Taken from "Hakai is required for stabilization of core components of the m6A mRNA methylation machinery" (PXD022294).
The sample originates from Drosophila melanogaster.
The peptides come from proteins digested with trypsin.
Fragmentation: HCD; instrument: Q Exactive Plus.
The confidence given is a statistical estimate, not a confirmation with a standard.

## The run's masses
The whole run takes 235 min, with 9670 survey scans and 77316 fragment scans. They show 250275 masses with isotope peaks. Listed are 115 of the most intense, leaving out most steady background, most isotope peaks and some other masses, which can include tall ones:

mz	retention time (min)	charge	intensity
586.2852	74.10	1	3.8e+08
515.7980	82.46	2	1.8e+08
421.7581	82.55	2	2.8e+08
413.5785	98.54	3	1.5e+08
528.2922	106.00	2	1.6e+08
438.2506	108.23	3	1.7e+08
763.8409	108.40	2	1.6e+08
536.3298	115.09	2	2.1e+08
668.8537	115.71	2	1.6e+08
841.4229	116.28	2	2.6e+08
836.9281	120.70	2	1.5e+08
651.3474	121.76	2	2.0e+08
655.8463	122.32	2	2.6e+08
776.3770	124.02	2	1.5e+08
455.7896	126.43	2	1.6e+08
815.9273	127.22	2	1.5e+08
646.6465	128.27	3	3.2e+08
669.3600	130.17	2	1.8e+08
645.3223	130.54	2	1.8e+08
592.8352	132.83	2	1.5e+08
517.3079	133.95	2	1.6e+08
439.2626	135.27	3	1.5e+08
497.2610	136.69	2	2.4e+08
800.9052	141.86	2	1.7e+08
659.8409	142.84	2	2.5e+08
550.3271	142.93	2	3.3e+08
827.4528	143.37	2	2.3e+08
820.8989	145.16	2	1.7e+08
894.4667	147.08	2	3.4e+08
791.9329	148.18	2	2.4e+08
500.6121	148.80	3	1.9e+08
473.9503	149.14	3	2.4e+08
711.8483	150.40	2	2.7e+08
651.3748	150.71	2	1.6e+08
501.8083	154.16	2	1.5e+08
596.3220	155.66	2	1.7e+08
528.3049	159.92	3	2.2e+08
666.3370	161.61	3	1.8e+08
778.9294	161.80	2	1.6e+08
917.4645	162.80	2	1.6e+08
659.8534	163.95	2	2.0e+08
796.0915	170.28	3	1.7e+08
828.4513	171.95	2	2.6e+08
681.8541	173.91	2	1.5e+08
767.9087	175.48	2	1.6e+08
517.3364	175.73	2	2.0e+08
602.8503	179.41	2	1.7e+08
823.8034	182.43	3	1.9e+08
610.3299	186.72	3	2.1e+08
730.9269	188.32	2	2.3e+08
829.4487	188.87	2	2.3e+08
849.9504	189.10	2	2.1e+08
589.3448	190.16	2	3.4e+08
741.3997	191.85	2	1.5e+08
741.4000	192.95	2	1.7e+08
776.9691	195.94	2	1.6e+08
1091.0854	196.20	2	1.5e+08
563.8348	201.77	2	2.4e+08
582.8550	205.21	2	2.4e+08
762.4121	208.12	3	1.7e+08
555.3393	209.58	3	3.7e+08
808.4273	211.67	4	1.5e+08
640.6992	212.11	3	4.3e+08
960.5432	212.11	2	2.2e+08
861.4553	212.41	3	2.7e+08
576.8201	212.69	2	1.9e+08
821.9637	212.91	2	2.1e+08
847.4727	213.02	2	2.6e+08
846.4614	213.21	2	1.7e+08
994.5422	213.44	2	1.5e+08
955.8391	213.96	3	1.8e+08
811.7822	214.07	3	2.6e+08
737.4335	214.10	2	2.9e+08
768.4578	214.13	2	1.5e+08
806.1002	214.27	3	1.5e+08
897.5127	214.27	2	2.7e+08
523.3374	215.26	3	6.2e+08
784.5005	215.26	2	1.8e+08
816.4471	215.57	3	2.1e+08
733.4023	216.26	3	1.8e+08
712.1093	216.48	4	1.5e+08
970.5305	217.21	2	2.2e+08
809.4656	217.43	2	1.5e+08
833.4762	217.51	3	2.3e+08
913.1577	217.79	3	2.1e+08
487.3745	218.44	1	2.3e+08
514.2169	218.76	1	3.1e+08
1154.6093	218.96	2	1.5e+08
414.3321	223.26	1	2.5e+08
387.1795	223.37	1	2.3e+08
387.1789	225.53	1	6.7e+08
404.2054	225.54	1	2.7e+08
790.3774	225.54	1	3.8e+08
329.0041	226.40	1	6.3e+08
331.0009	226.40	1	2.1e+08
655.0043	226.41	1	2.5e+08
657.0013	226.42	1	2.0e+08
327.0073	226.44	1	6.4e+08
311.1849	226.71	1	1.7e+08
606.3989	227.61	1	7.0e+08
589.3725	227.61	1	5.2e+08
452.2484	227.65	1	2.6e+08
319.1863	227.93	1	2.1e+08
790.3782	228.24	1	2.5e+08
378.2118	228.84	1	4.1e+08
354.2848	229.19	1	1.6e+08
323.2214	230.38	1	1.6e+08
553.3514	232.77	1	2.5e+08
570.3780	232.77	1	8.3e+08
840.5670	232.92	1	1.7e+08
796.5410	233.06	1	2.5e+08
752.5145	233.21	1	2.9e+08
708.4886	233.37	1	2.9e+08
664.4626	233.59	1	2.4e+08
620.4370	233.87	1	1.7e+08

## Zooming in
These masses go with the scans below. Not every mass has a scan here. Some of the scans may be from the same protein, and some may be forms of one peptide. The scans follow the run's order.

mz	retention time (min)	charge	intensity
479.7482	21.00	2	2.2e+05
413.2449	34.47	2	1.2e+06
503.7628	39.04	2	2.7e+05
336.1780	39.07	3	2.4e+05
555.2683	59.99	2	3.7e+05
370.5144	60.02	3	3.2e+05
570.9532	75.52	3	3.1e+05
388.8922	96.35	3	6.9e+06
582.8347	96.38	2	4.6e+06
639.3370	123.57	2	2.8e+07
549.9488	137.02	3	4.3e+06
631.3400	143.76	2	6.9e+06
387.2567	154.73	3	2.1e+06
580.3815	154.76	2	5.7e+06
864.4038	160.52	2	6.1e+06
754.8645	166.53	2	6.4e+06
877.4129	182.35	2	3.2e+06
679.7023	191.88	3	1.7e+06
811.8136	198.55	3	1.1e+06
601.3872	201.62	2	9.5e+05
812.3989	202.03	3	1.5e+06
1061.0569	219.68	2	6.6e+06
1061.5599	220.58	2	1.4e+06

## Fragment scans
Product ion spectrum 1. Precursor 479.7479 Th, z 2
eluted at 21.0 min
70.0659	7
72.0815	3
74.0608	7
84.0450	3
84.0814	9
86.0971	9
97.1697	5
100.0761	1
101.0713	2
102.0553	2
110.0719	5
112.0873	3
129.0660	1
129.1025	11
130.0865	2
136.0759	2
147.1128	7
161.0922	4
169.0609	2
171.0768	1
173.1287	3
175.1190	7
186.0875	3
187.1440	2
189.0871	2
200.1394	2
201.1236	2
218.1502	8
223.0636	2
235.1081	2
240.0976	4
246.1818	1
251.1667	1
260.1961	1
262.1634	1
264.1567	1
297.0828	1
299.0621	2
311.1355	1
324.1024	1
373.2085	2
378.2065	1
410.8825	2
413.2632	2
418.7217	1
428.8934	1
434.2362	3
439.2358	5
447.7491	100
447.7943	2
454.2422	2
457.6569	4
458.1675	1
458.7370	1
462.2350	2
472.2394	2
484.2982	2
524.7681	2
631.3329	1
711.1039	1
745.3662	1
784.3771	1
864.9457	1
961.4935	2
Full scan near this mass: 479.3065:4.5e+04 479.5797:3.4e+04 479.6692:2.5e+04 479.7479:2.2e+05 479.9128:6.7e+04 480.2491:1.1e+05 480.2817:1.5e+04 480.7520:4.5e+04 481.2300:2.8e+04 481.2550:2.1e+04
Candidate sequences:
#1 [-17.0265]-QQAM[+15.9949]AVRR | 50%
From: Endoribonuclease Dcr-2 (Dcr-2, A1ZAW0), if the peptide is right
Identified fragments: Imm-V at 72.0815, a1 at 84.0450, Imm-Q at 101.0713, Imm-R-NH3 at 112.0873, y1 at 175.1190, b2 at 240.0976, y4²⁺ at 251.1667, b3 at 311.1355, y3-NH3 at 413.2632, precursor-CH4SO²⁺ at 447.7491, b4 at 458.1675, y4-NH3 at 484.2982, y5-NH3 at 631.3329, b7 at 784.3771

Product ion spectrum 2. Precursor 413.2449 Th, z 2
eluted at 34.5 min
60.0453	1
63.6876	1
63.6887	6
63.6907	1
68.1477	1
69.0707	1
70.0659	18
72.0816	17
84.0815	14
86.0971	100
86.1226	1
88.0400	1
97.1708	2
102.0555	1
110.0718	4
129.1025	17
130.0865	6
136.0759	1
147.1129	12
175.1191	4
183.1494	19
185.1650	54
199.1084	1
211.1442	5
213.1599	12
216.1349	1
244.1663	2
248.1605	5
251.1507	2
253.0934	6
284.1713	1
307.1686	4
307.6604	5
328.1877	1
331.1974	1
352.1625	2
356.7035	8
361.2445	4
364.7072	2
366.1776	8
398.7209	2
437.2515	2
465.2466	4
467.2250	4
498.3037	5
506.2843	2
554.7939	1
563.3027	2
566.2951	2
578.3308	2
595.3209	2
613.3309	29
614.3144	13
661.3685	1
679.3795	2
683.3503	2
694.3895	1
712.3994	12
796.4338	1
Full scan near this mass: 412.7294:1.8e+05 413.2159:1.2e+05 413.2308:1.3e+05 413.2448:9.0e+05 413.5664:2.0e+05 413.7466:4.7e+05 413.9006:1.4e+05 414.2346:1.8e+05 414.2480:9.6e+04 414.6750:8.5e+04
Candidate sequences:
#1 LVDHLTK | 99%
From: Endoribonuclease Dcr-2 (Dcr-2, A1ZAW0)
Identified fragments: Imm-V at 72.0816, Imm-K-NH3 at 84.0815, Imm-L/I at 86.0971, Imm-D at 88.0400, Imm-H at 110.0718, y1-H2O at 129.1025, y1-NH3 at 130.0865, y1 at 147.1129, a2 at 185.1650, b2 at 213.1599, y2 at 248.1605, int(HL) at 251.1507, int(DH) at 253.0934, y5²⁺ at 307.1686, b3 at 328.1877, int(VDH) at 352.1625, y6²⁺ at 356.7035, y3 at 361.2445, int(DHL) at 366.1776, a4 at 437.2515, b4 at 465.2466, int(DHLT) at 467.2250, y4 at 498.3037, b5 at 578.3308, y5-H2O at 595.3209, y5 at 613.3309, b6-H2O at 661.3685, b6 at 679.3795, y6-H2O at 694.3895, y6 at 712.3994

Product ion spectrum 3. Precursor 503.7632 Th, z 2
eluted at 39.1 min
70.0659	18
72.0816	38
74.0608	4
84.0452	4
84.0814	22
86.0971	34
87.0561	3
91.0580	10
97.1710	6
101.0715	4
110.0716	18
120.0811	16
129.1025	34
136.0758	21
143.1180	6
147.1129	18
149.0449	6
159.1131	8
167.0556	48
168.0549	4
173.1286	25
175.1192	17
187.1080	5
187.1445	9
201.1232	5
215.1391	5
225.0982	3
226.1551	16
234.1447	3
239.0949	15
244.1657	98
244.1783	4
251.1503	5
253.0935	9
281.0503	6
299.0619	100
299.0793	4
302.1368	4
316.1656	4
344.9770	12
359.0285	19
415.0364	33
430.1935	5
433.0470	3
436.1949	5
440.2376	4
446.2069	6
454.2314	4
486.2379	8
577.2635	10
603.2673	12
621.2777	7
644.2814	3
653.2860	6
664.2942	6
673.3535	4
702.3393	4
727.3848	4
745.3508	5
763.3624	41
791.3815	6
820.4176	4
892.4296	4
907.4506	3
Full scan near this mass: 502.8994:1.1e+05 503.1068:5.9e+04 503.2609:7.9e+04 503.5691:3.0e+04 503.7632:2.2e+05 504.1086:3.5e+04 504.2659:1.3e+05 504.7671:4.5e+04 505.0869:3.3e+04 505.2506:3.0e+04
Candidate sequences:
#1 VSFADKDPK | 99%
From: Endoribonuclease Dcr-2 (Dcr-2, A1ZAW0)
Identified fragments: Imm-P at 70.0659, Imm-V at 72.0816, Imm-K-NH3 at 84.0814, Imm-F at 120.0811, y1-H2O at 129.1025, y1 at 147.1129, a2 at 159.1131, b2 at 187.1080, y2-H2O at 226.1551, y2 at 244.1657, b3-H2O at 316.1656, int(ADKD) at 430.1935, y8²⁺ at 454.2314, y6 at 673.3535, b7-H2O at 745.3508, b7 at 763.3624, y7 at 820.4176, y8 at 907.4506

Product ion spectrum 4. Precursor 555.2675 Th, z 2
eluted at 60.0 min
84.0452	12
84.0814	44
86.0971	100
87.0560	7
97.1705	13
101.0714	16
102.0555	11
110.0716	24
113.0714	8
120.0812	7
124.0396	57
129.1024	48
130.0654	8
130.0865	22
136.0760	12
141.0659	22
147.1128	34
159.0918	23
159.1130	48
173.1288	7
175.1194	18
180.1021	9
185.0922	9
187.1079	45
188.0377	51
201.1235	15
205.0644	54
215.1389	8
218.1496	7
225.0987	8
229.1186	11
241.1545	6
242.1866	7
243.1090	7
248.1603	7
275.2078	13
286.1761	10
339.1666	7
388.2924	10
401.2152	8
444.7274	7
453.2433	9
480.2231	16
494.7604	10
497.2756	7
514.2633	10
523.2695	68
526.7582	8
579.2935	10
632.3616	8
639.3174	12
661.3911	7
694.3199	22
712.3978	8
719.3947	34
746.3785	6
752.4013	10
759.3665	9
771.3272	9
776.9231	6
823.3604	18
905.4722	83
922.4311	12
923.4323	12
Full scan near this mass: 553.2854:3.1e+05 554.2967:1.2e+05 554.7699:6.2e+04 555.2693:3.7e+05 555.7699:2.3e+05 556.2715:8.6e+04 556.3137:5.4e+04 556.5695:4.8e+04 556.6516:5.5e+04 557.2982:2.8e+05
Candidate sequences:
#1 GM[+15.9949]WSDEIKK | 99%
From: Endoribonuclease Dcr-2 (Dcr-2, A1ZAW0)
Identified fragments: Imm-E-H2O at 84.0452, Imm-K-NH3 at 84.0814, Imm-L/I at 86.0971, Imm-E at 102.0555, y1-H2O at 129.1024, y1-NH3 at 130.0865, b2-CH4SO at 141.0659, y1 at 147.1128, Imm-W at 159.0918, b2 at 205.0644, y2 at 275.2078, y3 at 388.2924, y7-NH3²⁺ at 444.7274, y7²⁺ at 453.2433, y8-CH4SO²⁺ at 494.7604, precursor-CH4SO²⁺ at 523.2695, y8²⁺ at 526.7582, y5 at 632.3616, y6 at 719.3947, b7-CH4SO at 771.3272, y7 at 905.4722

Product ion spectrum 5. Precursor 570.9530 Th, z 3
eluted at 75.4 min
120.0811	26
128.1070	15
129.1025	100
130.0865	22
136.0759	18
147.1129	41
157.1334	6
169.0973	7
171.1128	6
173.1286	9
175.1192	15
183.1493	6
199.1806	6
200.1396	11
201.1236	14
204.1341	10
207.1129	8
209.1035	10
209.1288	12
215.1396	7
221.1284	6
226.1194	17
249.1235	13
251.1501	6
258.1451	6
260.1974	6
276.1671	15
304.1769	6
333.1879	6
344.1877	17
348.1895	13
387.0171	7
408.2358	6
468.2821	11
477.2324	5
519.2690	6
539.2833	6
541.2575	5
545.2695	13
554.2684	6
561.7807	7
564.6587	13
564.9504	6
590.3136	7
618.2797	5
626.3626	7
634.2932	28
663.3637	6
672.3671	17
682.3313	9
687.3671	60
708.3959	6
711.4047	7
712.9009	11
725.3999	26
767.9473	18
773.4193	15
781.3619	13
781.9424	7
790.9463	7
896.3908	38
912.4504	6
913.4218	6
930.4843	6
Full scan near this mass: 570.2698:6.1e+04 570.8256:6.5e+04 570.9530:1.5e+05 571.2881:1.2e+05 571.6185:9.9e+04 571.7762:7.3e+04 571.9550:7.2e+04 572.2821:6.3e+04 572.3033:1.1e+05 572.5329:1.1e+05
Candidate sequences:
#1 RFSQDFDKPIESGGK | 99%
From: Endoribonuclease Dcr-2 (Dcr-2, A1ZAW0)
Identified fragments: Imm-F at 120.0811, y1-H2O at 129.1025, y1-NH3 at 130.0865, y1 at 147.1129, y2 at 204.1341, b2 at 304.1769, y7²⁺ at 344.1877, y4 at 348.1895, y8²⁺ at 408.2358, int(KPIE) at 468.2821, y5 at 477.2324, b4 at 519.2690, y10²⁺ at 539.2833, precursor-H2O³⁺ at 564.9504, y6 at 590.3136, b5 at 634.2932, b11²⁺ at 682.3313, y7 at 687.3671, b6 at 781.3619, b7 at 896.3908, y9 at 930.4843

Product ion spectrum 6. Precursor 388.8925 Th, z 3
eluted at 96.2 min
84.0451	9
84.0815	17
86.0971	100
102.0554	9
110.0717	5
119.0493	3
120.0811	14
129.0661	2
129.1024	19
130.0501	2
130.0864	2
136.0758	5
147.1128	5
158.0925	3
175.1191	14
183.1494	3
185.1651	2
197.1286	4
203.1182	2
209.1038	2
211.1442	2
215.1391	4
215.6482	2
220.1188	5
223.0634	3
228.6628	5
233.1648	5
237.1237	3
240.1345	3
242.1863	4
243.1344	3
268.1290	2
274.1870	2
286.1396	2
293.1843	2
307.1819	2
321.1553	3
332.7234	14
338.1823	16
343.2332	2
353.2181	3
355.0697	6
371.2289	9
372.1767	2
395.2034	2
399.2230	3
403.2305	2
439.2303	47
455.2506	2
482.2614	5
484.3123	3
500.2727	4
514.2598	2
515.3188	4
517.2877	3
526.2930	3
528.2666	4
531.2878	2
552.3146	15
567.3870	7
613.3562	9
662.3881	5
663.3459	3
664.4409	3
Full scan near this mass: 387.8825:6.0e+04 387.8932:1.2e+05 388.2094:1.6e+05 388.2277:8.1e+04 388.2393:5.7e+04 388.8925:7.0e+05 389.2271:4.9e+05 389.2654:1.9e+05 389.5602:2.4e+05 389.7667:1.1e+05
Candidate sequences:
#1 LKELEITYR | 99%
From: Endoribonuclease Dcr-2 (Dcr-2, A1ZAW0)
Identified fragments: Imm-E-H2O at 84.0451, Imm-K-NH3 at 84.0815, Imm-L/I at 86.0971, Imm-E at 102.0554, Imm-Y at 136.0758, y1-NH3 at 158.0925, y1 at 175.1191, int(IT-H2O) at 197.1286, int(IT) at 215.1391, y3²⁺ at 220.1188, b2 at 242.1863, int(EL) at 243.1344, b5²⁺ at 307.1819, y2-NH3 at 321.1553, y2 at 338.1823, a3 at 343.2332, b3-H2O at 353.2181, b3 at 371.2289, int(ELE) at 372.1767, y3 at 439.2303, b4 at 484.3123, int(KELE) at 500.2727, y8-H2O²⁺ at 517.2877, y8²⁺ at 526.2930, y4 at 552.3146, b5 at 613.3562, y5-H2O at 663.3459

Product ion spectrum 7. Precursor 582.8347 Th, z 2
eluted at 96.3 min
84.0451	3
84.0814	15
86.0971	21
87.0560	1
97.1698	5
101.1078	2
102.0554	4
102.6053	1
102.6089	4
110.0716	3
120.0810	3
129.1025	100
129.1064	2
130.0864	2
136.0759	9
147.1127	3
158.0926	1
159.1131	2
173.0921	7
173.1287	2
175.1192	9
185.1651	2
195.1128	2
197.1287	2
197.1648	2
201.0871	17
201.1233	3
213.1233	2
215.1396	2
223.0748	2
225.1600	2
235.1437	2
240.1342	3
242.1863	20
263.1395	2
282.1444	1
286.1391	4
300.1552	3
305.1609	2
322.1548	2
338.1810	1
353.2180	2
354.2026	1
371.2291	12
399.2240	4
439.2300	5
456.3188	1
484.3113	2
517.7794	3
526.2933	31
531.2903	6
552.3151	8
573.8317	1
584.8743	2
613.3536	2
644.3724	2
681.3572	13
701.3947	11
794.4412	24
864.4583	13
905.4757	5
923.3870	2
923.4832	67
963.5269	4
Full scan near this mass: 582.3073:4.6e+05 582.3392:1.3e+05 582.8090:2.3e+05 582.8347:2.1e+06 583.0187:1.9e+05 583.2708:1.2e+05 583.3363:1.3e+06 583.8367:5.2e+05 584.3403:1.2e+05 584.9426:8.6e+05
Same neutral mass as scan 6, in a different charge state and at about the same time. Shared peaks include scan 6's b3, b4, b5, y1, y2, y3, y4 and y8²⁺.
Candidate sequences:
#1 LKELEITYR | 99%
From: Endoribonuclease Dcr-2 (Dcr-2, A1ZAW0)
Identified fragments: Imm-E-H2O at 84.0451, Imm-K-NH3 at 84.0814, Imm-L/I at 86.0971, Imm-K at 101.1078, Imm-E at 102.0554, Imm-Y at 136.0759, y1-NH3 at 158.0926, y1 at 175.1192, int(IT-H2O) at 197.1287, int(IT) at 215.1396, b2-NH3 at 225.1600, b2 at 242.1863, y2 at 338.1810, b3-H2O at 353.2180, b3-NH3 at 354.2026, b3 at 371.2291, y3 at 439.2300, a4 at 456.3188, b4 at 484.3113, y8-NH3²⁺ at 517.7794, y8²⁺ at 526.2933, y4 at 552.3151, precursor-H2O²⁺ at 573.8317, b5 at 613.3536, y5 at 681.3572, y6 at 794.4412, y7-H2O at 905.4757, y7 at 923.4832
Apparently also in the isolation window: AEVYGIEQVR [z=2] - b2 at 201.0871, b3 at 300.1552, y4 at 531.2903, y5 at 644.3724, y6 at 701.3947, y7 at 864.4583, y8 at 963.5269

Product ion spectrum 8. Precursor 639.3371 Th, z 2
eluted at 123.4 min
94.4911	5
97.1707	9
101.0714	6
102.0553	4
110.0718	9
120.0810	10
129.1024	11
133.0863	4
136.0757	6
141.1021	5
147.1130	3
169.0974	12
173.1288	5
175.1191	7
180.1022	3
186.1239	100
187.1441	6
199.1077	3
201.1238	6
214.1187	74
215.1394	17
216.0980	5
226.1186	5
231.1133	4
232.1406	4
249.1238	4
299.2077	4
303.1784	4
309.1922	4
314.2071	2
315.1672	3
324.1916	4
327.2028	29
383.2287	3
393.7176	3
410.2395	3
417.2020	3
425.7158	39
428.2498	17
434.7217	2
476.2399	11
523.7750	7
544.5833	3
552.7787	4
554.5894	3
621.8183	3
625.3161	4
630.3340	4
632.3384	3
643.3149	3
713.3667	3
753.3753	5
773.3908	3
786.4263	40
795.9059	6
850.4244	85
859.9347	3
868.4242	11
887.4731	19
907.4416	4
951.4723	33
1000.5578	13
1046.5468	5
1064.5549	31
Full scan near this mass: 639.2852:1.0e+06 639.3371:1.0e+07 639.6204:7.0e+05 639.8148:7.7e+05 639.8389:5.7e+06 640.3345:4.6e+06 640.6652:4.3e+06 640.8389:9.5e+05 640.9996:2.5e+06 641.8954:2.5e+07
Candidate sequences:
#1 NVLTPQFM[+15.9949]VGR | 99%
From: Endoribonuclease Dcr-2 (Dcr-2, A1ZAW0)
Identified fragments: Imm-Q at 101.0714, Imm-F at 120.0810, y1 at 175.1191, a2 at 186.1239, int(LT-CO) at 187.1441, int(TP) at 199.1077, b2 at 214.1187, int(LT) at 215.1394, int(PQ) at 226.1186, y2 at 232.1406, a3 at 299.2077, b3-H2O at 309.1922, int(VLT) at 314.2071, b3 at 327.2028, y7-CH4SO²⁺ at 393.7176, b4-H2O at 410.2395, y7-NH3²⁺ at 417.2020, y7²⁺ at 425.7158, b4 at 428.2498, y8²⁺ at 476.2399, y9-H2O²⁺ at 523.7750, y5 at 625.3161, precursor-H2O²⁺ at 630.3340, y6 at 753.3753, y7-CH4SO at 786.4263, y7 at 850.4244, y8-CH4SO at 887.4731, y8 at 951.4723, y9-CH4SO at 1000.5578, y9 at 1064.5549

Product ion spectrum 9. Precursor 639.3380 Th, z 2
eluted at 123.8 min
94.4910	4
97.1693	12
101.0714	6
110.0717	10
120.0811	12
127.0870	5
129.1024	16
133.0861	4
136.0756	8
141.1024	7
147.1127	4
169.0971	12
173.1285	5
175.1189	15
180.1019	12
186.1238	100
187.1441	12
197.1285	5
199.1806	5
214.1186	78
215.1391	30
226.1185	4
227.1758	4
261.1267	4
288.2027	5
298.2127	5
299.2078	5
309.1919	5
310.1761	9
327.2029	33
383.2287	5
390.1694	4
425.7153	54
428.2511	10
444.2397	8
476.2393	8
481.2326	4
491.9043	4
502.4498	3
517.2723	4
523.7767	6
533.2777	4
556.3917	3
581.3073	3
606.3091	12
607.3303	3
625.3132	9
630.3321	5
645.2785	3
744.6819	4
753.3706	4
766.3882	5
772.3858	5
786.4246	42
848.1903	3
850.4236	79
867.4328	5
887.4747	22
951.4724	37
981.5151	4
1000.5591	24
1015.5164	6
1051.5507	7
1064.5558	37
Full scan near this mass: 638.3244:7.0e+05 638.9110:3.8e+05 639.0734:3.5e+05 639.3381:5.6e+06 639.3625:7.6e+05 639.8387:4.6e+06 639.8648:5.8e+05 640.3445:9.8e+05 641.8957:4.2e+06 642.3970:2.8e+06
The same precursor as scan 8 and at about the same time. Shared peaks include that scan's y1, y5, y6, y7, y7²⁺, y8, y8²⁺ and y9.
Candidate sequences:
#1 NVLTPQFM[+15.9949]VGR | 99%
From: Endoribonuclease Dcr-2 (Dcr-2, A1ZAW0)
Identified fragments: Imm-Q at 101.0714, Imm-F at 120.0811, y1 at 175.1189, a2 at 186.1238, int(LT-CO) at 187.1441, int(LT-H2O) at 197.1285, b2 at 214.1186, int(LT) at 215.1391, int(PQ) at 226.1185, a3 at 299.2078, b3-H2O at 309.1919, b3-NH3 at 310.1761, b3 at 327.2029, y7²⁺ at 425.7153, b4 at 428.2511, y8-CH4SO²⁺ at 444.2397, y8²⁺ at 476.2393, y9-H2O²⁺ at 523.7767, y5 at 625.3132, precursor-H2O²⁺ at 630.3321, y6 at 753.3706, y7-CH4SO at 786.4246, y7 at 850.4236, y8-CH4SO at 887.4747, y8 at 951.4724, y9-CH4SO at 1000.5591, y9 at 1064.5558

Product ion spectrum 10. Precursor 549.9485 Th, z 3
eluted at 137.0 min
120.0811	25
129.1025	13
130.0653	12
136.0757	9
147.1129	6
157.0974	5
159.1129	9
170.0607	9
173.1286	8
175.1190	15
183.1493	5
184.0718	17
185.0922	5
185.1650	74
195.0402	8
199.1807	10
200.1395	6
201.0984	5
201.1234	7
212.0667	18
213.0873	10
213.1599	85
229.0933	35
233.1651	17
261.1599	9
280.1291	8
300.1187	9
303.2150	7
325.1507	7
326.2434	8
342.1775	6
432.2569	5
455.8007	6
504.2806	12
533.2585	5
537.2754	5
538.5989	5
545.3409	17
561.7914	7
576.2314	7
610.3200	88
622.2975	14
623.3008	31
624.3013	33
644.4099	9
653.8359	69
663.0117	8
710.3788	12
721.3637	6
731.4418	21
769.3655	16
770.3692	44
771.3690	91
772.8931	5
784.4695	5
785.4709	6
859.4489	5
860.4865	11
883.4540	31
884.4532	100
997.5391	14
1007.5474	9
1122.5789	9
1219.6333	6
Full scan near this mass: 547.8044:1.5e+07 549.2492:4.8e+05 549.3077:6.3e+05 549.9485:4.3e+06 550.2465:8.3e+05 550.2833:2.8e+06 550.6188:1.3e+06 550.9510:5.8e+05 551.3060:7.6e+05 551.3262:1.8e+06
Candidate sequences:
#1 NNISPDFESVLERK | 99%
From: Endoribonuclease Dcr-2 (Dcr-2, A1ZAW0)
Identified fragments: Imm-F at 120.0811, y1-H2O at 129.1025, y1 at 147.1129, a2 at 201.0984, b2-NH3 at 212.0667, b2 at 229.0933, int(SPD) at 300.1187, y2 at 303.2150, b3-NH3 at 325.1507, b3 at 342.1775, y3 at 432.2569, y8²⁺ at 504.2806, y4 at 545.3409, y9²⁺ at 561.7914, int(PDFES) at 576.2314, y10²⁺ at 610.3200, y5 at 644.4099, y11²⁺ at 653.8359, y12²⁺ at 710.3788, y6 at 731.4418, y7 at 860.4865, y8 at 1007.5474, y9 at 1122.5789, y10 at 1219.6333

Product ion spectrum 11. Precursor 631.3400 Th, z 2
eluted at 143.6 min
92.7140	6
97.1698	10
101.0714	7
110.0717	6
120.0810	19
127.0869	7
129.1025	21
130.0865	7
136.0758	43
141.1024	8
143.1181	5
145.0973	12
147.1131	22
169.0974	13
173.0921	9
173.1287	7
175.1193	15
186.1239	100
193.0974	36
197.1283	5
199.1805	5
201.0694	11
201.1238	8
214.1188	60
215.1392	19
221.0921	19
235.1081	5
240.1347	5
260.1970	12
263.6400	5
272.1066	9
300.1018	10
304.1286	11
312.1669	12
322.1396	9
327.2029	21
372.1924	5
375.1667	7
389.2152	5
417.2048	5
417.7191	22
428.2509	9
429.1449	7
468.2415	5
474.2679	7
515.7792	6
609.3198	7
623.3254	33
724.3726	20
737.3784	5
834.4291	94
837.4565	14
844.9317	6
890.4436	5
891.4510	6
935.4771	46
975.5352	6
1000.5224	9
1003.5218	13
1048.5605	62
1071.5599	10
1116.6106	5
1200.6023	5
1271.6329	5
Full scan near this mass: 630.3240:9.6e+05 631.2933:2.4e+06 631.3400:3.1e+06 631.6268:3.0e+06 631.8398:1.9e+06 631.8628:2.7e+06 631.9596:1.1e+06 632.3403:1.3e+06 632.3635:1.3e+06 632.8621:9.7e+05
Compared with scan 8, this peptide measures about 15.99 Da lighter. The peaks in common include scan 8's b2, b3, b4 and y1. Shifted by that mass, divided by the ion's charge: that scan's y5 to 609.3198, y6 to 737.3784, y7 to 834.4291, y7²⁺ to 417.7191, y8 to 935.4771.
Candidate sequences:
#1 NVLTPQFMVGR | 99%
From: Endoribonuclease Dcr-2 (Dcr-2, A1ZAW0)
Identified fragments: Imm-Q at 101.0714, Imm-F at 120.0810, y1 at 175.1193, a2 at 186.1239, int(LT-H2O) at 197.1283, b2 at 214.1188, int(LT) at 215.1392, b3 at 327.2029, y7²⁺ at 417.7191, b4 at 428.2509, y8²⁺ at 468.2415, y9-H2O²⁺ at 515.7792, y5 at 609.3198, y6 at 737.3784, y7 at 834.4291, y8 at 935.4771, y9 at 1048.5605

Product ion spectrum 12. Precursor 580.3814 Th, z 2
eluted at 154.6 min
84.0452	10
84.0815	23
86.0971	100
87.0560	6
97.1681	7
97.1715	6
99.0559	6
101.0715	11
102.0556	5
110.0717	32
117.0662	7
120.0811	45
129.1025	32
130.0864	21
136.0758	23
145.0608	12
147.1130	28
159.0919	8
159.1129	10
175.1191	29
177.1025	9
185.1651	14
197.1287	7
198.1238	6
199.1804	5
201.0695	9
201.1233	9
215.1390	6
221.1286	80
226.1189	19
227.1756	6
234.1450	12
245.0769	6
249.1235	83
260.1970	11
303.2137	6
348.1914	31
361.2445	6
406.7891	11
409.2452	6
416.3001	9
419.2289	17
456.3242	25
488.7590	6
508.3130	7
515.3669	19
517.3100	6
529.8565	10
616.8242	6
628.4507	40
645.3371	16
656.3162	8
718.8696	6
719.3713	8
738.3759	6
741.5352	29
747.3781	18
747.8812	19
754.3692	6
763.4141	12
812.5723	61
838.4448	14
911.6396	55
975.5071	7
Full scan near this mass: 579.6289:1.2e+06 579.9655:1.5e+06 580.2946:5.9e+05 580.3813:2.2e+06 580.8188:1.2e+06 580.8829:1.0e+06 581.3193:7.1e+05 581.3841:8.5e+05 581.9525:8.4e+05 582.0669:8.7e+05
Candidate sequences:
#1 TFVAILVLKR | 99%
From: Endoribonuclease Dcr-2 (Dcr-2, A1ZAW0)
Identified fragments: Imm-K-NH3 at 84.0815, Imm-L/I at 86.0971, Imm-F at 120.0811, y1 at 175.1191, int(IL-CO) at 199.1804, a2 at 221.1286, int(IL) at 227.1756, b2 at 249.1235, y2 at 303.2137, b3 at 348.1914, y7²⁺ at 406.7891, y3 at 416.3001, b4 at 419.2289, y8²⁺ at 456.3242, y4 at 515.3669, y9²⁺ at 529.8565, y5 at 628.4507, y6 at 741.5352, y7 at 812.5723, y8 at 911.6396

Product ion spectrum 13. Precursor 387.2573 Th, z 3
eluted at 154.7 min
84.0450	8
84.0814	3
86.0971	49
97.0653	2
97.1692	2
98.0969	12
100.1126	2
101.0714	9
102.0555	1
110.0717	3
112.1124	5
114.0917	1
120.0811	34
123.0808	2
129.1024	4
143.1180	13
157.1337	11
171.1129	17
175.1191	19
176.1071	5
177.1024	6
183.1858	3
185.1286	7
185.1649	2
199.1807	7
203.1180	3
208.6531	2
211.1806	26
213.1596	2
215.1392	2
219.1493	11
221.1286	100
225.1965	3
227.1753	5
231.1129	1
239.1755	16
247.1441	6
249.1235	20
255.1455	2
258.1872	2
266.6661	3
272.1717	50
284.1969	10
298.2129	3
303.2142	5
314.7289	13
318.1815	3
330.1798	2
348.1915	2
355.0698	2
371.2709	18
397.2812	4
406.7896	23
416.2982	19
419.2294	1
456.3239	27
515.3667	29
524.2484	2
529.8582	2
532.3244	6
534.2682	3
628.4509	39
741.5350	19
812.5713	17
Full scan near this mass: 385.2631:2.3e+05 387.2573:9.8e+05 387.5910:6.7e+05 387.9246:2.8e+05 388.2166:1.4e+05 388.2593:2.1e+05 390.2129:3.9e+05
The same neutral mass as scan 12, in a different charge state and at about the same time. Shared peaks include scan 12's y3, y4, y5, y6, y7, y7²⁺, y8²⁺ and y9²⁺.
Candidate sequences:
#1 TFVAILVLKR | 99%
From: Endoribonuclease Dcr-2 (Dcr-2, A1ZAW0)
Identified fragments: Imm-K-NH3 at 84.0814, Imm-L/I at 86.0971, Imm-F at 120.0811, int(VA-CO) at 143.1180, int(AI-CO) at 157.1337, int(VA) at 171.1129, y1 at 175.1191, int(AI) at 185.1286, int(LV-CO) at 185.1649, int(IL-CO) at 199.1807, y3²⁺ at 208.6531, int(LV) at 213.1596, int(FV-CO) at 219.1493, a2 at 221.1286, int(IL) at 227.1753, b2-H2O at 231.1129, int(FV) at 247.1441, b2 at 249.1235, y4²⁺ at 258.1872, int(VAI) at 284.1969, int(AIL) at 298.2129, y2 at 303.2142, y5²⁺ at 314.7289, int(FVA) at 318.1815, b3-H2O at 330.1798, b3 at 348.1915, y6²⁺ at 371.2709, int(VAIL) at 397.2812, y7²⁺ at 406.7896, y3 at 416.2982, b4 at 419.2294, y8²⁺ at 456.3239, y4 at 515.3667, y9²⁺ at 529.8582, y5 at 628.4509, y6 at 741.5350, y7 at 812.5713

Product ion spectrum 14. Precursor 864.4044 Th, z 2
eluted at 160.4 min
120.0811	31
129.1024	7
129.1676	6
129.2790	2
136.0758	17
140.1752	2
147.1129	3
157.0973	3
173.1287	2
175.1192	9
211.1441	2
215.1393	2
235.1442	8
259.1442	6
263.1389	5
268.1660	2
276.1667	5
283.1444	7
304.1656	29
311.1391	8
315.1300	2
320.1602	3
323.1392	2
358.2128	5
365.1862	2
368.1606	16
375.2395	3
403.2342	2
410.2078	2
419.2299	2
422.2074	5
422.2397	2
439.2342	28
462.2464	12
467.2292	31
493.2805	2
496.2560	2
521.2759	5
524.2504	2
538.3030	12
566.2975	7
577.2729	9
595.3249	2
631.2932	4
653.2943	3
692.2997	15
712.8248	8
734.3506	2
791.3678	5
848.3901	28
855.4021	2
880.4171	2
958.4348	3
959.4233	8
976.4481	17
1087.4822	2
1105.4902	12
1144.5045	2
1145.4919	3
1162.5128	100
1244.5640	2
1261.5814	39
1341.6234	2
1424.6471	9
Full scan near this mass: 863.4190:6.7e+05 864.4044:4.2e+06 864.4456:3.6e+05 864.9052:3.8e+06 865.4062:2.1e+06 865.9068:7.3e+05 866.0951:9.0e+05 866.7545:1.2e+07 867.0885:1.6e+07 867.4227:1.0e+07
Candidate sequences:
#1 VGFYVGEQGVDDWTR | 99%
From: Endoribonuclease Dcr-2 (Dcr-2, A1ZAW0)
Identified fragments: Imm-F at 120.0811, a2 at 129.1024, Imm-Y at 136.0758, b2 at 157.0973, y1 at 175.1192, int(YV-CO) at 235.1442, int(YV) at 263.1389, y2 at 276.1667, int(FY-CO) at 283.1444, b3 at 304.1656, int(FY) at 311.1391, int(GEQ) at 315.1300, int(YVG) at 320.1602, int(GFY) at 368.1606, int(FYV) at 410.2078, a4 at 439.2342, y3 at 462.2464, b4 at 467.2292, a5 at 538.3030, b5 at 566.2975, y4 at 577.2729, y11²⁺ at 631.2932, y5 at 692.2997, y12²⁺ at 712.8248, b7-H2O at 734.3506, y6 at 791.3678, y7 at 848.3901, precursor-H2O²⁺ at 855.4021, b8 at 880.4171, y8-H2O at 958.4348, y8-NH3 at 959.4233, y8 at 976.4481, y9-H2O at 1087.4822, y9 at 1105.4902, y10-H2O at 1144.5045, y10-NH3 at 1145.4919, y10 at 1162.5128, y11-NH3 at 1244.5640, y11 at 1261.5814, y12 at 1424.6471

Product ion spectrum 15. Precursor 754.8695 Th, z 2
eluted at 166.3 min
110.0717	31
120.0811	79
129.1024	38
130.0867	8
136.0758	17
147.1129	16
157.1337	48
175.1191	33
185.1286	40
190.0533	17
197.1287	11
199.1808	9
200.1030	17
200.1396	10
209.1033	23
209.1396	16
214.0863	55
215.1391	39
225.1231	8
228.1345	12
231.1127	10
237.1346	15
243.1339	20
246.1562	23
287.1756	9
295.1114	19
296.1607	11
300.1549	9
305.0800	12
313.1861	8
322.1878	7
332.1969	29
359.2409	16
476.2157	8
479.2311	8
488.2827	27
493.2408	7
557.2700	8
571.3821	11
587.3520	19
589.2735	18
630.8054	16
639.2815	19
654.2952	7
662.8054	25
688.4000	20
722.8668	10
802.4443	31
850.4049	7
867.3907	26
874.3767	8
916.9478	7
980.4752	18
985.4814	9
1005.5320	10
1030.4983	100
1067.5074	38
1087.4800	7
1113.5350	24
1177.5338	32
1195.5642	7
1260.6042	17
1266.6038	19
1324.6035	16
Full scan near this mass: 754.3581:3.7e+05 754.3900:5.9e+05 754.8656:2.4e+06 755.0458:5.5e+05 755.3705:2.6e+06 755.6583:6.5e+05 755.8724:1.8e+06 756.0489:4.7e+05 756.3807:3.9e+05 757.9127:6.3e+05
Candidate sequences:
#1 ALFM[+15.9949]C[+125.0477]NTVELAR | 90%
From: Endoribonuclease Dcr-2 (Dcr-2, A1ZAW0)
Identified fragments: Imm-F at 120.0811, a2 at 157.1337, y1 at 175.1191, b2 at 185.1286, int(EL-CO) at 215.1391, int(EL-H2O) at 225.1231, int(EL) at 243.1339, y2 at 246.1562, int(FM[+15.9949]) at 295.1114, b3 at 332.1969, y3 at 359.2409, b4 at 479.2311, y4 at 488.2827, y9-CH4SO²⁺ at 557.2700, y5 at 587.3520, y9²⁺ at 589.2735, y10-CH4SO²⁺ at 630.8054, y10-NH3²⁺ at 654.2952, y10²⁺ at 662.8054, y6 at 688.4000, precursor-CH4SO²⁺ at 722.8668, y7 at 802.4443, y8 at 1030.4983, y9-CH4SO at 1113.5350, y9 at 1177.5338, y10-CH4SO at 1260.6042, y10 at 1324.6035

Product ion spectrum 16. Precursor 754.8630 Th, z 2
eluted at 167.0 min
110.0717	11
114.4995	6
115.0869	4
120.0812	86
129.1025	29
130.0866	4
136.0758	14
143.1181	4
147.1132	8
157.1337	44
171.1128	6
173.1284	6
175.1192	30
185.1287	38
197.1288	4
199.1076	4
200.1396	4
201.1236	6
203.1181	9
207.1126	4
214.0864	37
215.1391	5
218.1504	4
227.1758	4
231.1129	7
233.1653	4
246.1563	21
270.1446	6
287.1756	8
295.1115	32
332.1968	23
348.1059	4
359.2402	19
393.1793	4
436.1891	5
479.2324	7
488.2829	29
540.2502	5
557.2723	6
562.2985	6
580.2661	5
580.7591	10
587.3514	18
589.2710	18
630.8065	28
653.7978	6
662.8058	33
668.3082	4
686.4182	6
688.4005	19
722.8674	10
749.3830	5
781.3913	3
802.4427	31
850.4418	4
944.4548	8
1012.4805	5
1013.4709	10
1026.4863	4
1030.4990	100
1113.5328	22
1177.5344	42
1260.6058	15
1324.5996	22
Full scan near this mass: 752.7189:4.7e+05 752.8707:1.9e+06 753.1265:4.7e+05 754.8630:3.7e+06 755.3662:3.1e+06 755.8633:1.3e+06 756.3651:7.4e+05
The same precursor as scan 15. The peaks in common include scan 15's y5, y6, y7, y8, y9, y9²⁺, y10 and y10²⁺.
Candidate sequences:
#1 ALFM[+15.9949]C[+125.0477]NTVELAR | 99%
From: Endoribonuclease Dcr-2 (Dcr-2, A1ZAW0)
Identified fragments: Imm-F at 120.0812, a2 at 157.1337, int(TV-CO) at 173.1284, y1 at 175.1192, b2 at 185.1287, int(TV) at 201.1236, y2 at 246.1563, int(FM[+15.9949]) at 295.1115, b3 at 332.1968, y3 at 359.2402, b4 at 479.2324, y4 at 488.2829, y9-CH4SO²⁺ at 557.2723, y9-H2O²⁺ at 580.2661, y9-NH3²⁺ at 580.7591, y5 at 587.3514, y9²⁺ at 589.2710, y10-CH4SO²⁺ at 630.8065, y10-H2O²⁺ at 653.7978, y10²⁺ at 662.8058, y6 at 688.4005, precursor-CH4SO²⁺ at 722.8674, y7 at 802.4427, y8-H2O at 1012.4805, y8-NH3 at 1013.4709, y8 at 1030.4990, y9-CH4SO at 1113.5328, y9 at 1177.5344, y10-CH4SO at 1260.6058, y10 at 1324.5996

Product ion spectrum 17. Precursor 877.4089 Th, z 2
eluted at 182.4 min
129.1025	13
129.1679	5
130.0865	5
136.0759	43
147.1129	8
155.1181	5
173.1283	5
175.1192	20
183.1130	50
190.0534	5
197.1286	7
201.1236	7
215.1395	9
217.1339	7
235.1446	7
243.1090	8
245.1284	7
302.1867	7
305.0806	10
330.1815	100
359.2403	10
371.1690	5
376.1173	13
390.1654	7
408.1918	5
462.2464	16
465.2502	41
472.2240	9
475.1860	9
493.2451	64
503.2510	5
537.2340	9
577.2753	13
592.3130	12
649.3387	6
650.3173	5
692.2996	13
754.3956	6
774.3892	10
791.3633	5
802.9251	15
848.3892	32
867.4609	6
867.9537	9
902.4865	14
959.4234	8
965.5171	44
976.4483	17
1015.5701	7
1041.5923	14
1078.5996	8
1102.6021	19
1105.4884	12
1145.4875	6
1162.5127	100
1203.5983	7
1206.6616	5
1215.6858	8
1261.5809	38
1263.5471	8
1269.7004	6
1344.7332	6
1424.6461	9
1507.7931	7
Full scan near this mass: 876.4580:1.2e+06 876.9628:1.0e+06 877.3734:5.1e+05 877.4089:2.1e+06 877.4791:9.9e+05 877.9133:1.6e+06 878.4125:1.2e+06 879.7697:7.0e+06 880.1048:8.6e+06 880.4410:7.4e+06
Relative to scan 14, this peptide measures about 26.01 Da heavier. The peaks in common include scan 14's y5, y6, y7, y8, y9, y10, y11 and y12. Moved by the same mass: scan 14's b3 to 330.1815, b4 to 493.2451, b5 to 592.3130.
Candidate sequences:
#1 [+26.0157]-VGFYVGEQGVDDWTR | 90%
From: Endoribonuclease Dcr-2 (Dcr-2, A1ZAW0)
Identified fragments: Imm-Y at 136.0759, a2 at 155.1181, y1 at 175.1192, b2 at 183.1130, a3 at 302.1867, b3 at 330.1815, y3 at 462.2464, a4 at 465.2502, b4 at 493.2451, y4 at 577.2753, b5 at 592.3130, b6 at 649.3387, y5 at 692.2996, y6 at 791.3633, y7 at 848.3892, y8-NH3 at 959.4234, y8 at 976.4483, y9 at 1105.4884, y10-NH3 at 1145.4875, y10 at 1162.5127, y11 at 1261.5809, y12 at 1424.6461

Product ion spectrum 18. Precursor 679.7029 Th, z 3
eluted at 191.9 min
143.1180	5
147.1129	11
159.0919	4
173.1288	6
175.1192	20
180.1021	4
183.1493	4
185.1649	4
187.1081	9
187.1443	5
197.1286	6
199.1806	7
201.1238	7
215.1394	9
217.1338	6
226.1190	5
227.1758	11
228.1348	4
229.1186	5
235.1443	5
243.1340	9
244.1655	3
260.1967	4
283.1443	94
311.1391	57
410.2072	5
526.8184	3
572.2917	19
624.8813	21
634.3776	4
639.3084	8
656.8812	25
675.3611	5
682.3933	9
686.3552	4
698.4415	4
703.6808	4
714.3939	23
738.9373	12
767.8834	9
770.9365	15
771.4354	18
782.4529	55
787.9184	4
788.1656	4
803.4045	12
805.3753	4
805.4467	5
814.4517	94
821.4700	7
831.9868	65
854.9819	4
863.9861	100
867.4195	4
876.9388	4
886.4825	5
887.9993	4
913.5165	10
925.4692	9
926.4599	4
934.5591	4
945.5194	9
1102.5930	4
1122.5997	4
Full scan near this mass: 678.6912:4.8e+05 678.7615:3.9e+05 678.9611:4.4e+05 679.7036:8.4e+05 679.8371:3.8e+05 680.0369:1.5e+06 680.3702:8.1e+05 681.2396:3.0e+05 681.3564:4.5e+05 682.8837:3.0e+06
Candidate sequences:
#1 FYVSLDLM[+15.9949]NIGVQPIRR | 99%
From: Endoribonuclease Dcr-2 (Dcr-2, A1ZAW0)
Identified fragments: int(SL-CO) at 173.1288, y1 at 175.1192, int(VS) at 187.1081, int(SL) at 201.1238, int(QP) at 226.1190, int(NI) at 228.1348, int(LD) at 229.1186, a2 at 283.1443, b2 at 311.1391, b3 at 410.2072, y9²⁺ at 526.8184, y11-CH4SO²⁺ at 624.8813, y11²⁺ at 656.8812, y12-CH4SO²⁺ at 682.3933, y12²⁺ at 714.3939, y13-CH4SO²⁺ at 738.9373, y13²⁺ at 770.9365, y13²⁺ iso1 at 771.4354, y14-CH4SO²⁺ at 782.4529, y14-H2O²⁺ at 805.4467, y14²⁺ at 814.4517, y15-CH4SO²⁺ at 831.9868, y15-H2O²⁺ at 854.9819, y15²⁺ at 863.9861, y16-CH4SO²⁺ at 913.5165, y16²⁺ at 945.5194

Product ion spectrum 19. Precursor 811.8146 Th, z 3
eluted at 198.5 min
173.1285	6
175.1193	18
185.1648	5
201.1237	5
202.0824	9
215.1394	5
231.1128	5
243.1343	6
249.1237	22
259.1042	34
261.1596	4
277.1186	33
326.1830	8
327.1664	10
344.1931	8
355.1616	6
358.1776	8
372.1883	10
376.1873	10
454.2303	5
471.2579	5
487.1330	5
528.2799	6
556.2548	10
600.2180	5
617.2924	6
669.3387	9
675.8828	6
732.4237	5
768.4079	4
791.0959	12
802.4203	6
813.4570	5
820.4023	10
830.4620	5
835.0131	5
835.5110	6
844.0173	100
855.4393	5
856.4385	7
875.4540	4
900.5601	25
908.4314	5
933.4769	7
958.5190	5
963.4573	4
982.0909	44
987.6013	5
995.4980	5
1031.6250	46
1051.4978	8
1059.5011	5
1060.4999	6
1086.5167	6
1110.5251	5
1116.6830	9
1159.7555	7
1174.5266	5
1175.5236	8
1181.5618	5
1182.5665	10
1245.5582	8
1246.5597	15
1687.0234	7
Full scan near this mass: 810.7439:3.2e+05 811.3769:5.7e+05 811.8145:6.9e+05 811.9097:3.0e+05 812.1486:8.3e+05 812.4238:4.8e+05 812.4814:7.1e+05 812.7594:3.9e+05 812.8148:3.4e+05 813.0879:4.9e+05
Candidate sequences:
#1 SNGIVYLPTGSGKTFVAILVLKR | 90%
From: Endoribonuclease Dcr-2 (Dcr-2, A1ZAW0)
Identified fragments: y1 at 175.1193, b2 at 202.0824, int(TF-H2O) at 231.1128, int(TF) at 249.1237, b3 at 259.1042, a4 at 344.1931, b4-NH3 at 355.1616, b4 at 372.1883, b5-NH3 at 454.2303, b5 at 471.2579, int(PTGSGK) at 528.2799, b6-NH3 at 617.2924, y16-H2O²⁺ at 835.0131, y16-NH3²⁺ at 835.5110, y16²⁺ at 844.0173, y17²⁺ at 900.5601, y18²⁺ at 982.0909, y19²⁺ at 1031.6250, y21²⁺ at 1116.6830, y10 at 1159.7555, y16 at 1687.0234

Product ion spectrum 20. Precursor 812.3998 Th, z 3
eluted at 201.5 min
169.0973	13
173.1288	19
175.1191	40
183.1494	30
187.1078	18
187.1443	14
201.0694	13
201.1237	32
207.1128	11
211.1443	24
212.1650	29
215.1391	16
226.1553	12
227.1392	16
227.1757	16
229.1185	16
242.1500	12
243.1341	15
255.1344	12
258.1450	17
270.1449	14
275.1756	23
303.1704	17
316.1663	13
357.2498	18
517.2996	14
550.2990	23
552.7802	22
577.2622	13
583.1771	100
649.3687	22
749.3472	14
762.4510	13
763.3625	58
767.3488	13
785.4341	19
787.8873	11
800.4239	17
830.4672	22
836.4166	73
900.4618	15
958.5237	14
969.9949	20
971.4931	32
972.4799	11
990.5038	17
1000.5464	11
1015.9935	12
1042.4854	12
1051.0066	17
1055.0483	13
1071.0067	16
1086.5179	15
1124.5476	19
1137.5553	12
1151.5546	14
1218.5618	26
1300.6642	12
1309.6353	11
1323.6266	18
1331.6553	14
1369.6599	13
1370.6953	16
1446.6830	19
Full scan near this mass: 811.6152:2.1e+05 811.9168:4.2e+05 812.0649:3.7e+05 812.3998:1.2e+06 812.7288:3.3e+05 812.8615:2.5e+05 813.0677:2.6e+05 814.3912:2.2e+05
Candidate sequences:
#1 VSFADKDPKDIC[+125.0477]C[+125.0477]LVFVER picked at isotope +1 | 99%
From: Endoribonuclease Dcr-2 (Dcr-2, A1ZAW0)
Identified fragments: b2-H2O at 169.0973, y1 at 175.1191, b2 at 187.1078, b3-H2O at 316.1663, y4 at 550.2990, y5 at 649.3687, y6 at 762.4510, b7 at 763.3625, y11²⁺ at 787.8873, y12²⁺ at 836.4166, b9-NH3 at 971.4931, y7 at 990.5038, y16-NH3²⁺ at 1042.4854, y16²⁺ at 1051.0066, b10-NH3 at 1086.5179, y17²⁺ at 1124.5476, y8 at 1218.5618, y9 at 1331.6553, y10 at 1446.6830

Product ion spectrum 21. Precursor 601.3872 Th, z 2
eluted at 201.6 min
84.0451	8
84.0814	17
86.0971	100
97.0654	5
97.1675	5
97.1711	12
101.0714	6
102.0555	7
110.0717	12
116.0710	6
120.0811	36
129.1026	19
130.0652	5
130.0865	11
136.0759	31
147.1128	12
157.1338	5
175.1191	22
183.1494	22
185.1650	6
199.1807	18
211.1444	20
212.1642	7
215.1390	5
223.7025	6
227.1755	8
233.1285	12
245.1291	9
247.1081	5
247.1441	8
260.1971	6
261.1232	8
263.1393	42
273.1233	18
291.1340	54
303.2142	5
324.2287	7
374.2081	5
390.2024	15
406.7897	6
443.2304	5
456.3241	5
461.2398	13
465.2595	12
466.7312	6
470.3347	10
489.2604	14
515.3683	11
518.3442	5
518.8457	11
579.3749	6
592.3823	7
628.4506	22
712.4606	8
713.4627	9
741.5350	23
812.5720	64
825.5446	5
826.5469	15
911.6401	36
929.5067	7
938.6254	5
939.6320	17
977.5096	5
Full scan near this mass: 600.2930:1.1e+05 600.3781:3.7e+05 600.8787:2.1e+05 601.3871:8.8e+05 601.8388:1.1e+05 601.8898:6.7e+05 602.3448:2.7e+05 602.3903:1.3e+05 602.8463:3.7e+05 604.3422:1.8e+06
Against scan 13, this peptide measures about 42.01 Da heavier. The peaks in common include scan 13's y1, y2, y4, y5, y6, y7, y7²⁺ and y8²⁺. Moved by the same mass: that scan's b2 to 291.1340, b3 to 390.2024, b4 to 461.2398.
Candidate sequences:
#1 [+42.0106]-TFVAILVLKR | 70%
From: Endoribonuclease Dcr-2 (Dcr-2, A1ZAW0), if the peptide is right
Identified fragments: Imm-K-NH3 at 84.0814, Imm-L/I at 86.0971, a1 at 116.0710, Imm-F at 120.0811, y1 at 175.1191, int(IL-CO) at 199.1807, int(IL) at 227.1755, int(FV) at 247.1441, a2 at 263.1393, b2-H2O at 273.1233, b2 at 291.1340, y2 at 303.2142, b3 at 390.2024, y7²⁺ at 406.7897, b4-H2O at 443.2304, y8²⁺ at 456.3241, b4 at 461.2398, y4 at 515.3683, precursor-H2O²⁺ at 592.3823, y5 at 628.4506, y6 at 741.5350, y7 at 812.5720, y8 at 911.6401

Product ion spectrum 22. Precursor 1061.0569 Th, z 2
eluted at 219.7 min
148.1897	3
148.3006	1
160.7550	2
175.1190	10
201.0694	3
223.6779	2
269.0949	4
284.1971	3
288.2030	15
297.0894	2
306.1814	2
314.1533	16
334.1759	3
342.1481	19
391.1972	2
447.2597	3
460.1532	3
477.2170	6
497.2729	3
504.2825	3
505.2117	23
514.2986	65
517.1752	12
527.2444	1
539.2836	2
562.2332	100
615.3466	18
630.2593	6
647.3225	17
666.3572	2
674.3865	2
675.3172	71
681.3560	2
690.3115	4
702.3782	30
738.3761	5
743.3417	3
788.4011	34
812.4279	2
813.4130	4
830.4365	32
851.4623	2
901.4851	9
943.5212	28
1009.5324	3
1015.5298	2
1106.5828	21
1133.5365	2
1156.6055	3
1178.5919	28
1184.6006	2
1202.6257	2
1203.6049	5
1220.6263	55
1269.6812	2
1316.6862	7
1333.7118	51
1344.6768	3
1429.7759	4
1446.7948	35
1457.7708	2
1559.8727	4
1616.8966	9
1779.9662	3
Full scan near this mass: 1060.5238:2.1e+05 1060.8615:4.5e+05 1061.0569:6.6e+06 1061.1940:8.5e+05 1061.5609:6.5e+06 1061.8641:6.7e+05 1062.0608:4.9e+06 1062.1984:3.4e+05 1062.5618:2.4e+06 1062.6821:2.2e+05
Candidate sequences:
#1 C[+125.0477]IYGLLLNYIQSTPELR | 99%
From: Endoribonuclease Dcr-2 (Dcr-2, A1ZAW0)
Identified fragments: y1 at 175.1190, a1 at 201.0694, int(GLL) at 284.1971, y2 at 288.2030, a2 at 314.1533, int(IYG) at 334.1759, b2 at 342.1481, int(LNY) at 391.1972, int(IYGL) at 447.2597, a3 at 477.2170, y4-NH3 at 497.2729, int(LLNY) at 504.2825, b3 at 505.2117, y4 at 514.2986, b4 at 562.2332, y5 at 615.3466, a5 at 647.3225, b5 at 675.3172, y6 at 702.3782, b6 at 788.4011, y7-H2O at 812.4279, y7-NH3 at 813.4130, y7 at 830.4365, b7 at 901.4851, y8 at 943.5212, b8 at 1015.5298, y9 at 1106.5828, b9 at 1178.5919, y10-H2O at 1202.6257, y10-NH3 at 1203.6049, y10 at 1220.6263, y11-NH3 at 1316.6862, y11 at 1333.7118, y12-NH3 at 1429.7759, y12 at 1446.7948, y13 at 1559.8727, y14 at 1616.8966, y15 at 1779.9662

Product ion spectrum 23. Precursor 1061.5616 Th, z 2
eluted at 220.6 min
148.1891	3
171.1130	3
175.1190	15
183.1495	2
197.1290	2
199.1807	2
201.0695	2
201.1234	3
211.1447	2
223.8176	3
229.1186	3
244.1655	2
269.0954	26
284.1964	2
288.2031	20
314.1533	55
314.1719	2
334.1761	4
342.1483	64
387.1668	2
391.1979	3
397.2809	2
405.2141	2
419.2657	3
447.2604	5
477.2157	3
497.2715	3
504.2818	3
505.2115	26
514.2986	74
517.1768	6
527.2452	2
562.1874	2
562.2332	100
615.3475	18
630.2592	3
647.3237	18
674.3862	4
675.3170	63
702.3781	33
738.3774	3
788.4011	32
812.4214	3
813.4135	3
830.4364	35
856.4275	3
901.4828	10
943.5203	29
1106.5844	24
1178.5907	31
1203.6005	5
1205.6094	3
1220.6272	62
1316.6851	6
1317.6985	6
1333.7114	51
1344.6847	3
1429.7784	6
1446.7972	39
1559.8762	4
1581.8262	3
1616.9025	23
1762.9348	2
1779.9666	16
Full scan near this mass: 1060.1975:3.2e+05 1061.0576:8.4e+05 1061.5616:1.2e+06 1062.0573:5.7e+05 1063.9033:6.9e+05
Candidate sequences:
#1 C[+125.0477]IYGLLLNYIQSTPELR picked at isotope +1 | 99%
From: Endoribonuclease Dcr-2 (Dcr-2, A1ZAW0)
Identified fragments: int(GL) at 171.1130, y1 at 175.1190, a1 at 201.0695, int(GLL) at 284.1964, y2 at 288.2031, a2 at 314.1533, int(IYG) at 334.1761, b2 at 342.1483, int(LNY) at 391.1979, int(GLLL) at 397.2809, int(YIQ) at 405.2141, int(IYGL) at 447.2604, a3 at 477.2157, y4-NH3 at 497.2715, int(LLNY) at 504.2818, b3 at 505.2115, y4 at 514.2986, b4 at 562.2332, y5 at 615.3475, a5 at 647.3237, b5 at 675.3170, y6 at 702.3781, b6 at 788.4011, y7-H2O at 812.4214, y7-NH3 at 813.4135, y7 at 830.4364, b7 at 901.4828, y8 at 943.5203, y9 at 1106.5844, b9 at 1178.5907, y10-NH3 at 1203.6005, y10 at 1220.6272, y11-NH3 at 1316.6851, y11-NH3 iso1 at 1317.6985, y11 at 1333.7114, y12-NH3 at 1429.7784, y12 at 1446.7972, y13 at 1559.8762, y14 at 1616.9025, y15-NH3 at 1762.9348, y15 at 1779.9666

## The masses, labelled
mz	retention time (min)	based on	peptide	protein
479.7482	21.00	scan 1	[-17.0265]-QQAM[+15.9949]AVRR (only a guess)	Dcr-2, if the peptide is right
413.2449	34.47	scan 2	LVDHLTK	Dcr-2
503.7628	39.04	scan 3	VSFADKDPK	Dcr-2
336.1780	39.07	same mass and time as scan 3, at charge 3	VSFADKDPK	Dcr-2
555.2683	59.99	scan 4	GM[+15.9949]WSDEIKK	Dcr-2
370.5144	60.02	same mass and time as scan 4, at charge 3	GM[+15.9949]WSDEIKK	Dcr-2
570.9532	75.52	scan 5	RFSQDFDKPIESGGK	Dcr-2
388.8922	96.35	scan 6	LKELEITYR	Dcr-2
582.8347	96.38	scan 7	LKELEITYR	Dcr-2
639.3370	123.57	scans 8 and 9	NVLTPQFM[+15.9949]VGR	Dcr-2
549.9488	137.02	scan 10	NNISPDFESVLERK	Dcr-2
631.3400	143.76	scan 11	NVLTPQFMVGR	Dcr-2
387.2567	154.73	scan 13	TFVAILVLKR	Dcr-2
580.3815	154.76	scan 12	TFVAILVLKR	Dcr-2
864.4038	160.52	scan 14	VGFYVGEQGVDDWTR	Dcr-2
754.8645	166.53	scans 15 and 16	ALFM[+15.9949]C[+125.0477]NTVELAR	Dcr-2
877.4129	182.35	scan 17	[+26.0157]-VGFYVGEQGVDDWTR	Dcr-2
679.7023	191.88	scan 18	FYVSLDLM[+15.9949]NIGVQPIRR	Dcr-2
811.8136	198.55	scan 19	SNGIVYLPTGSGKTFVAILVLKR	Dcr-2
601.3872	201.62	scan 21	[+42.0106]-TFVAILVLKR (uncertain)	Dcr-2, if the peptide is right
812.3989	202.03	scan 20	VSFADKDPKDIC[+125.0477]C[+125.0477]LVFVER picked at isotope +1	Dcr-2
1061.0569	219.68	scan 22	C[+125.0477]IYGLLLNYIQSTPELR	Dcr-2
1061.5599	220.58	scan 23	C[+125.0477]IYGLLLNYIQSTPELR picked at isotope +1	Dcr-2

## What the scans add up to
- Scans 2, 3, 4, 5, 6, 7, 8, 9, 10, 11, 12, 13, 14, 15, 16, 17, 18, 19, 20, 22 and 23: 14 peptides of Endoribonuclease Dcr-2 (Dcr-2, A1ZAW0). These scans cover residues 15-58, 60-71, 85-108, 188-196, 245-261, 376-394 and 400-441 of its 1722 residues. Scans 1 and 21 may belong here too.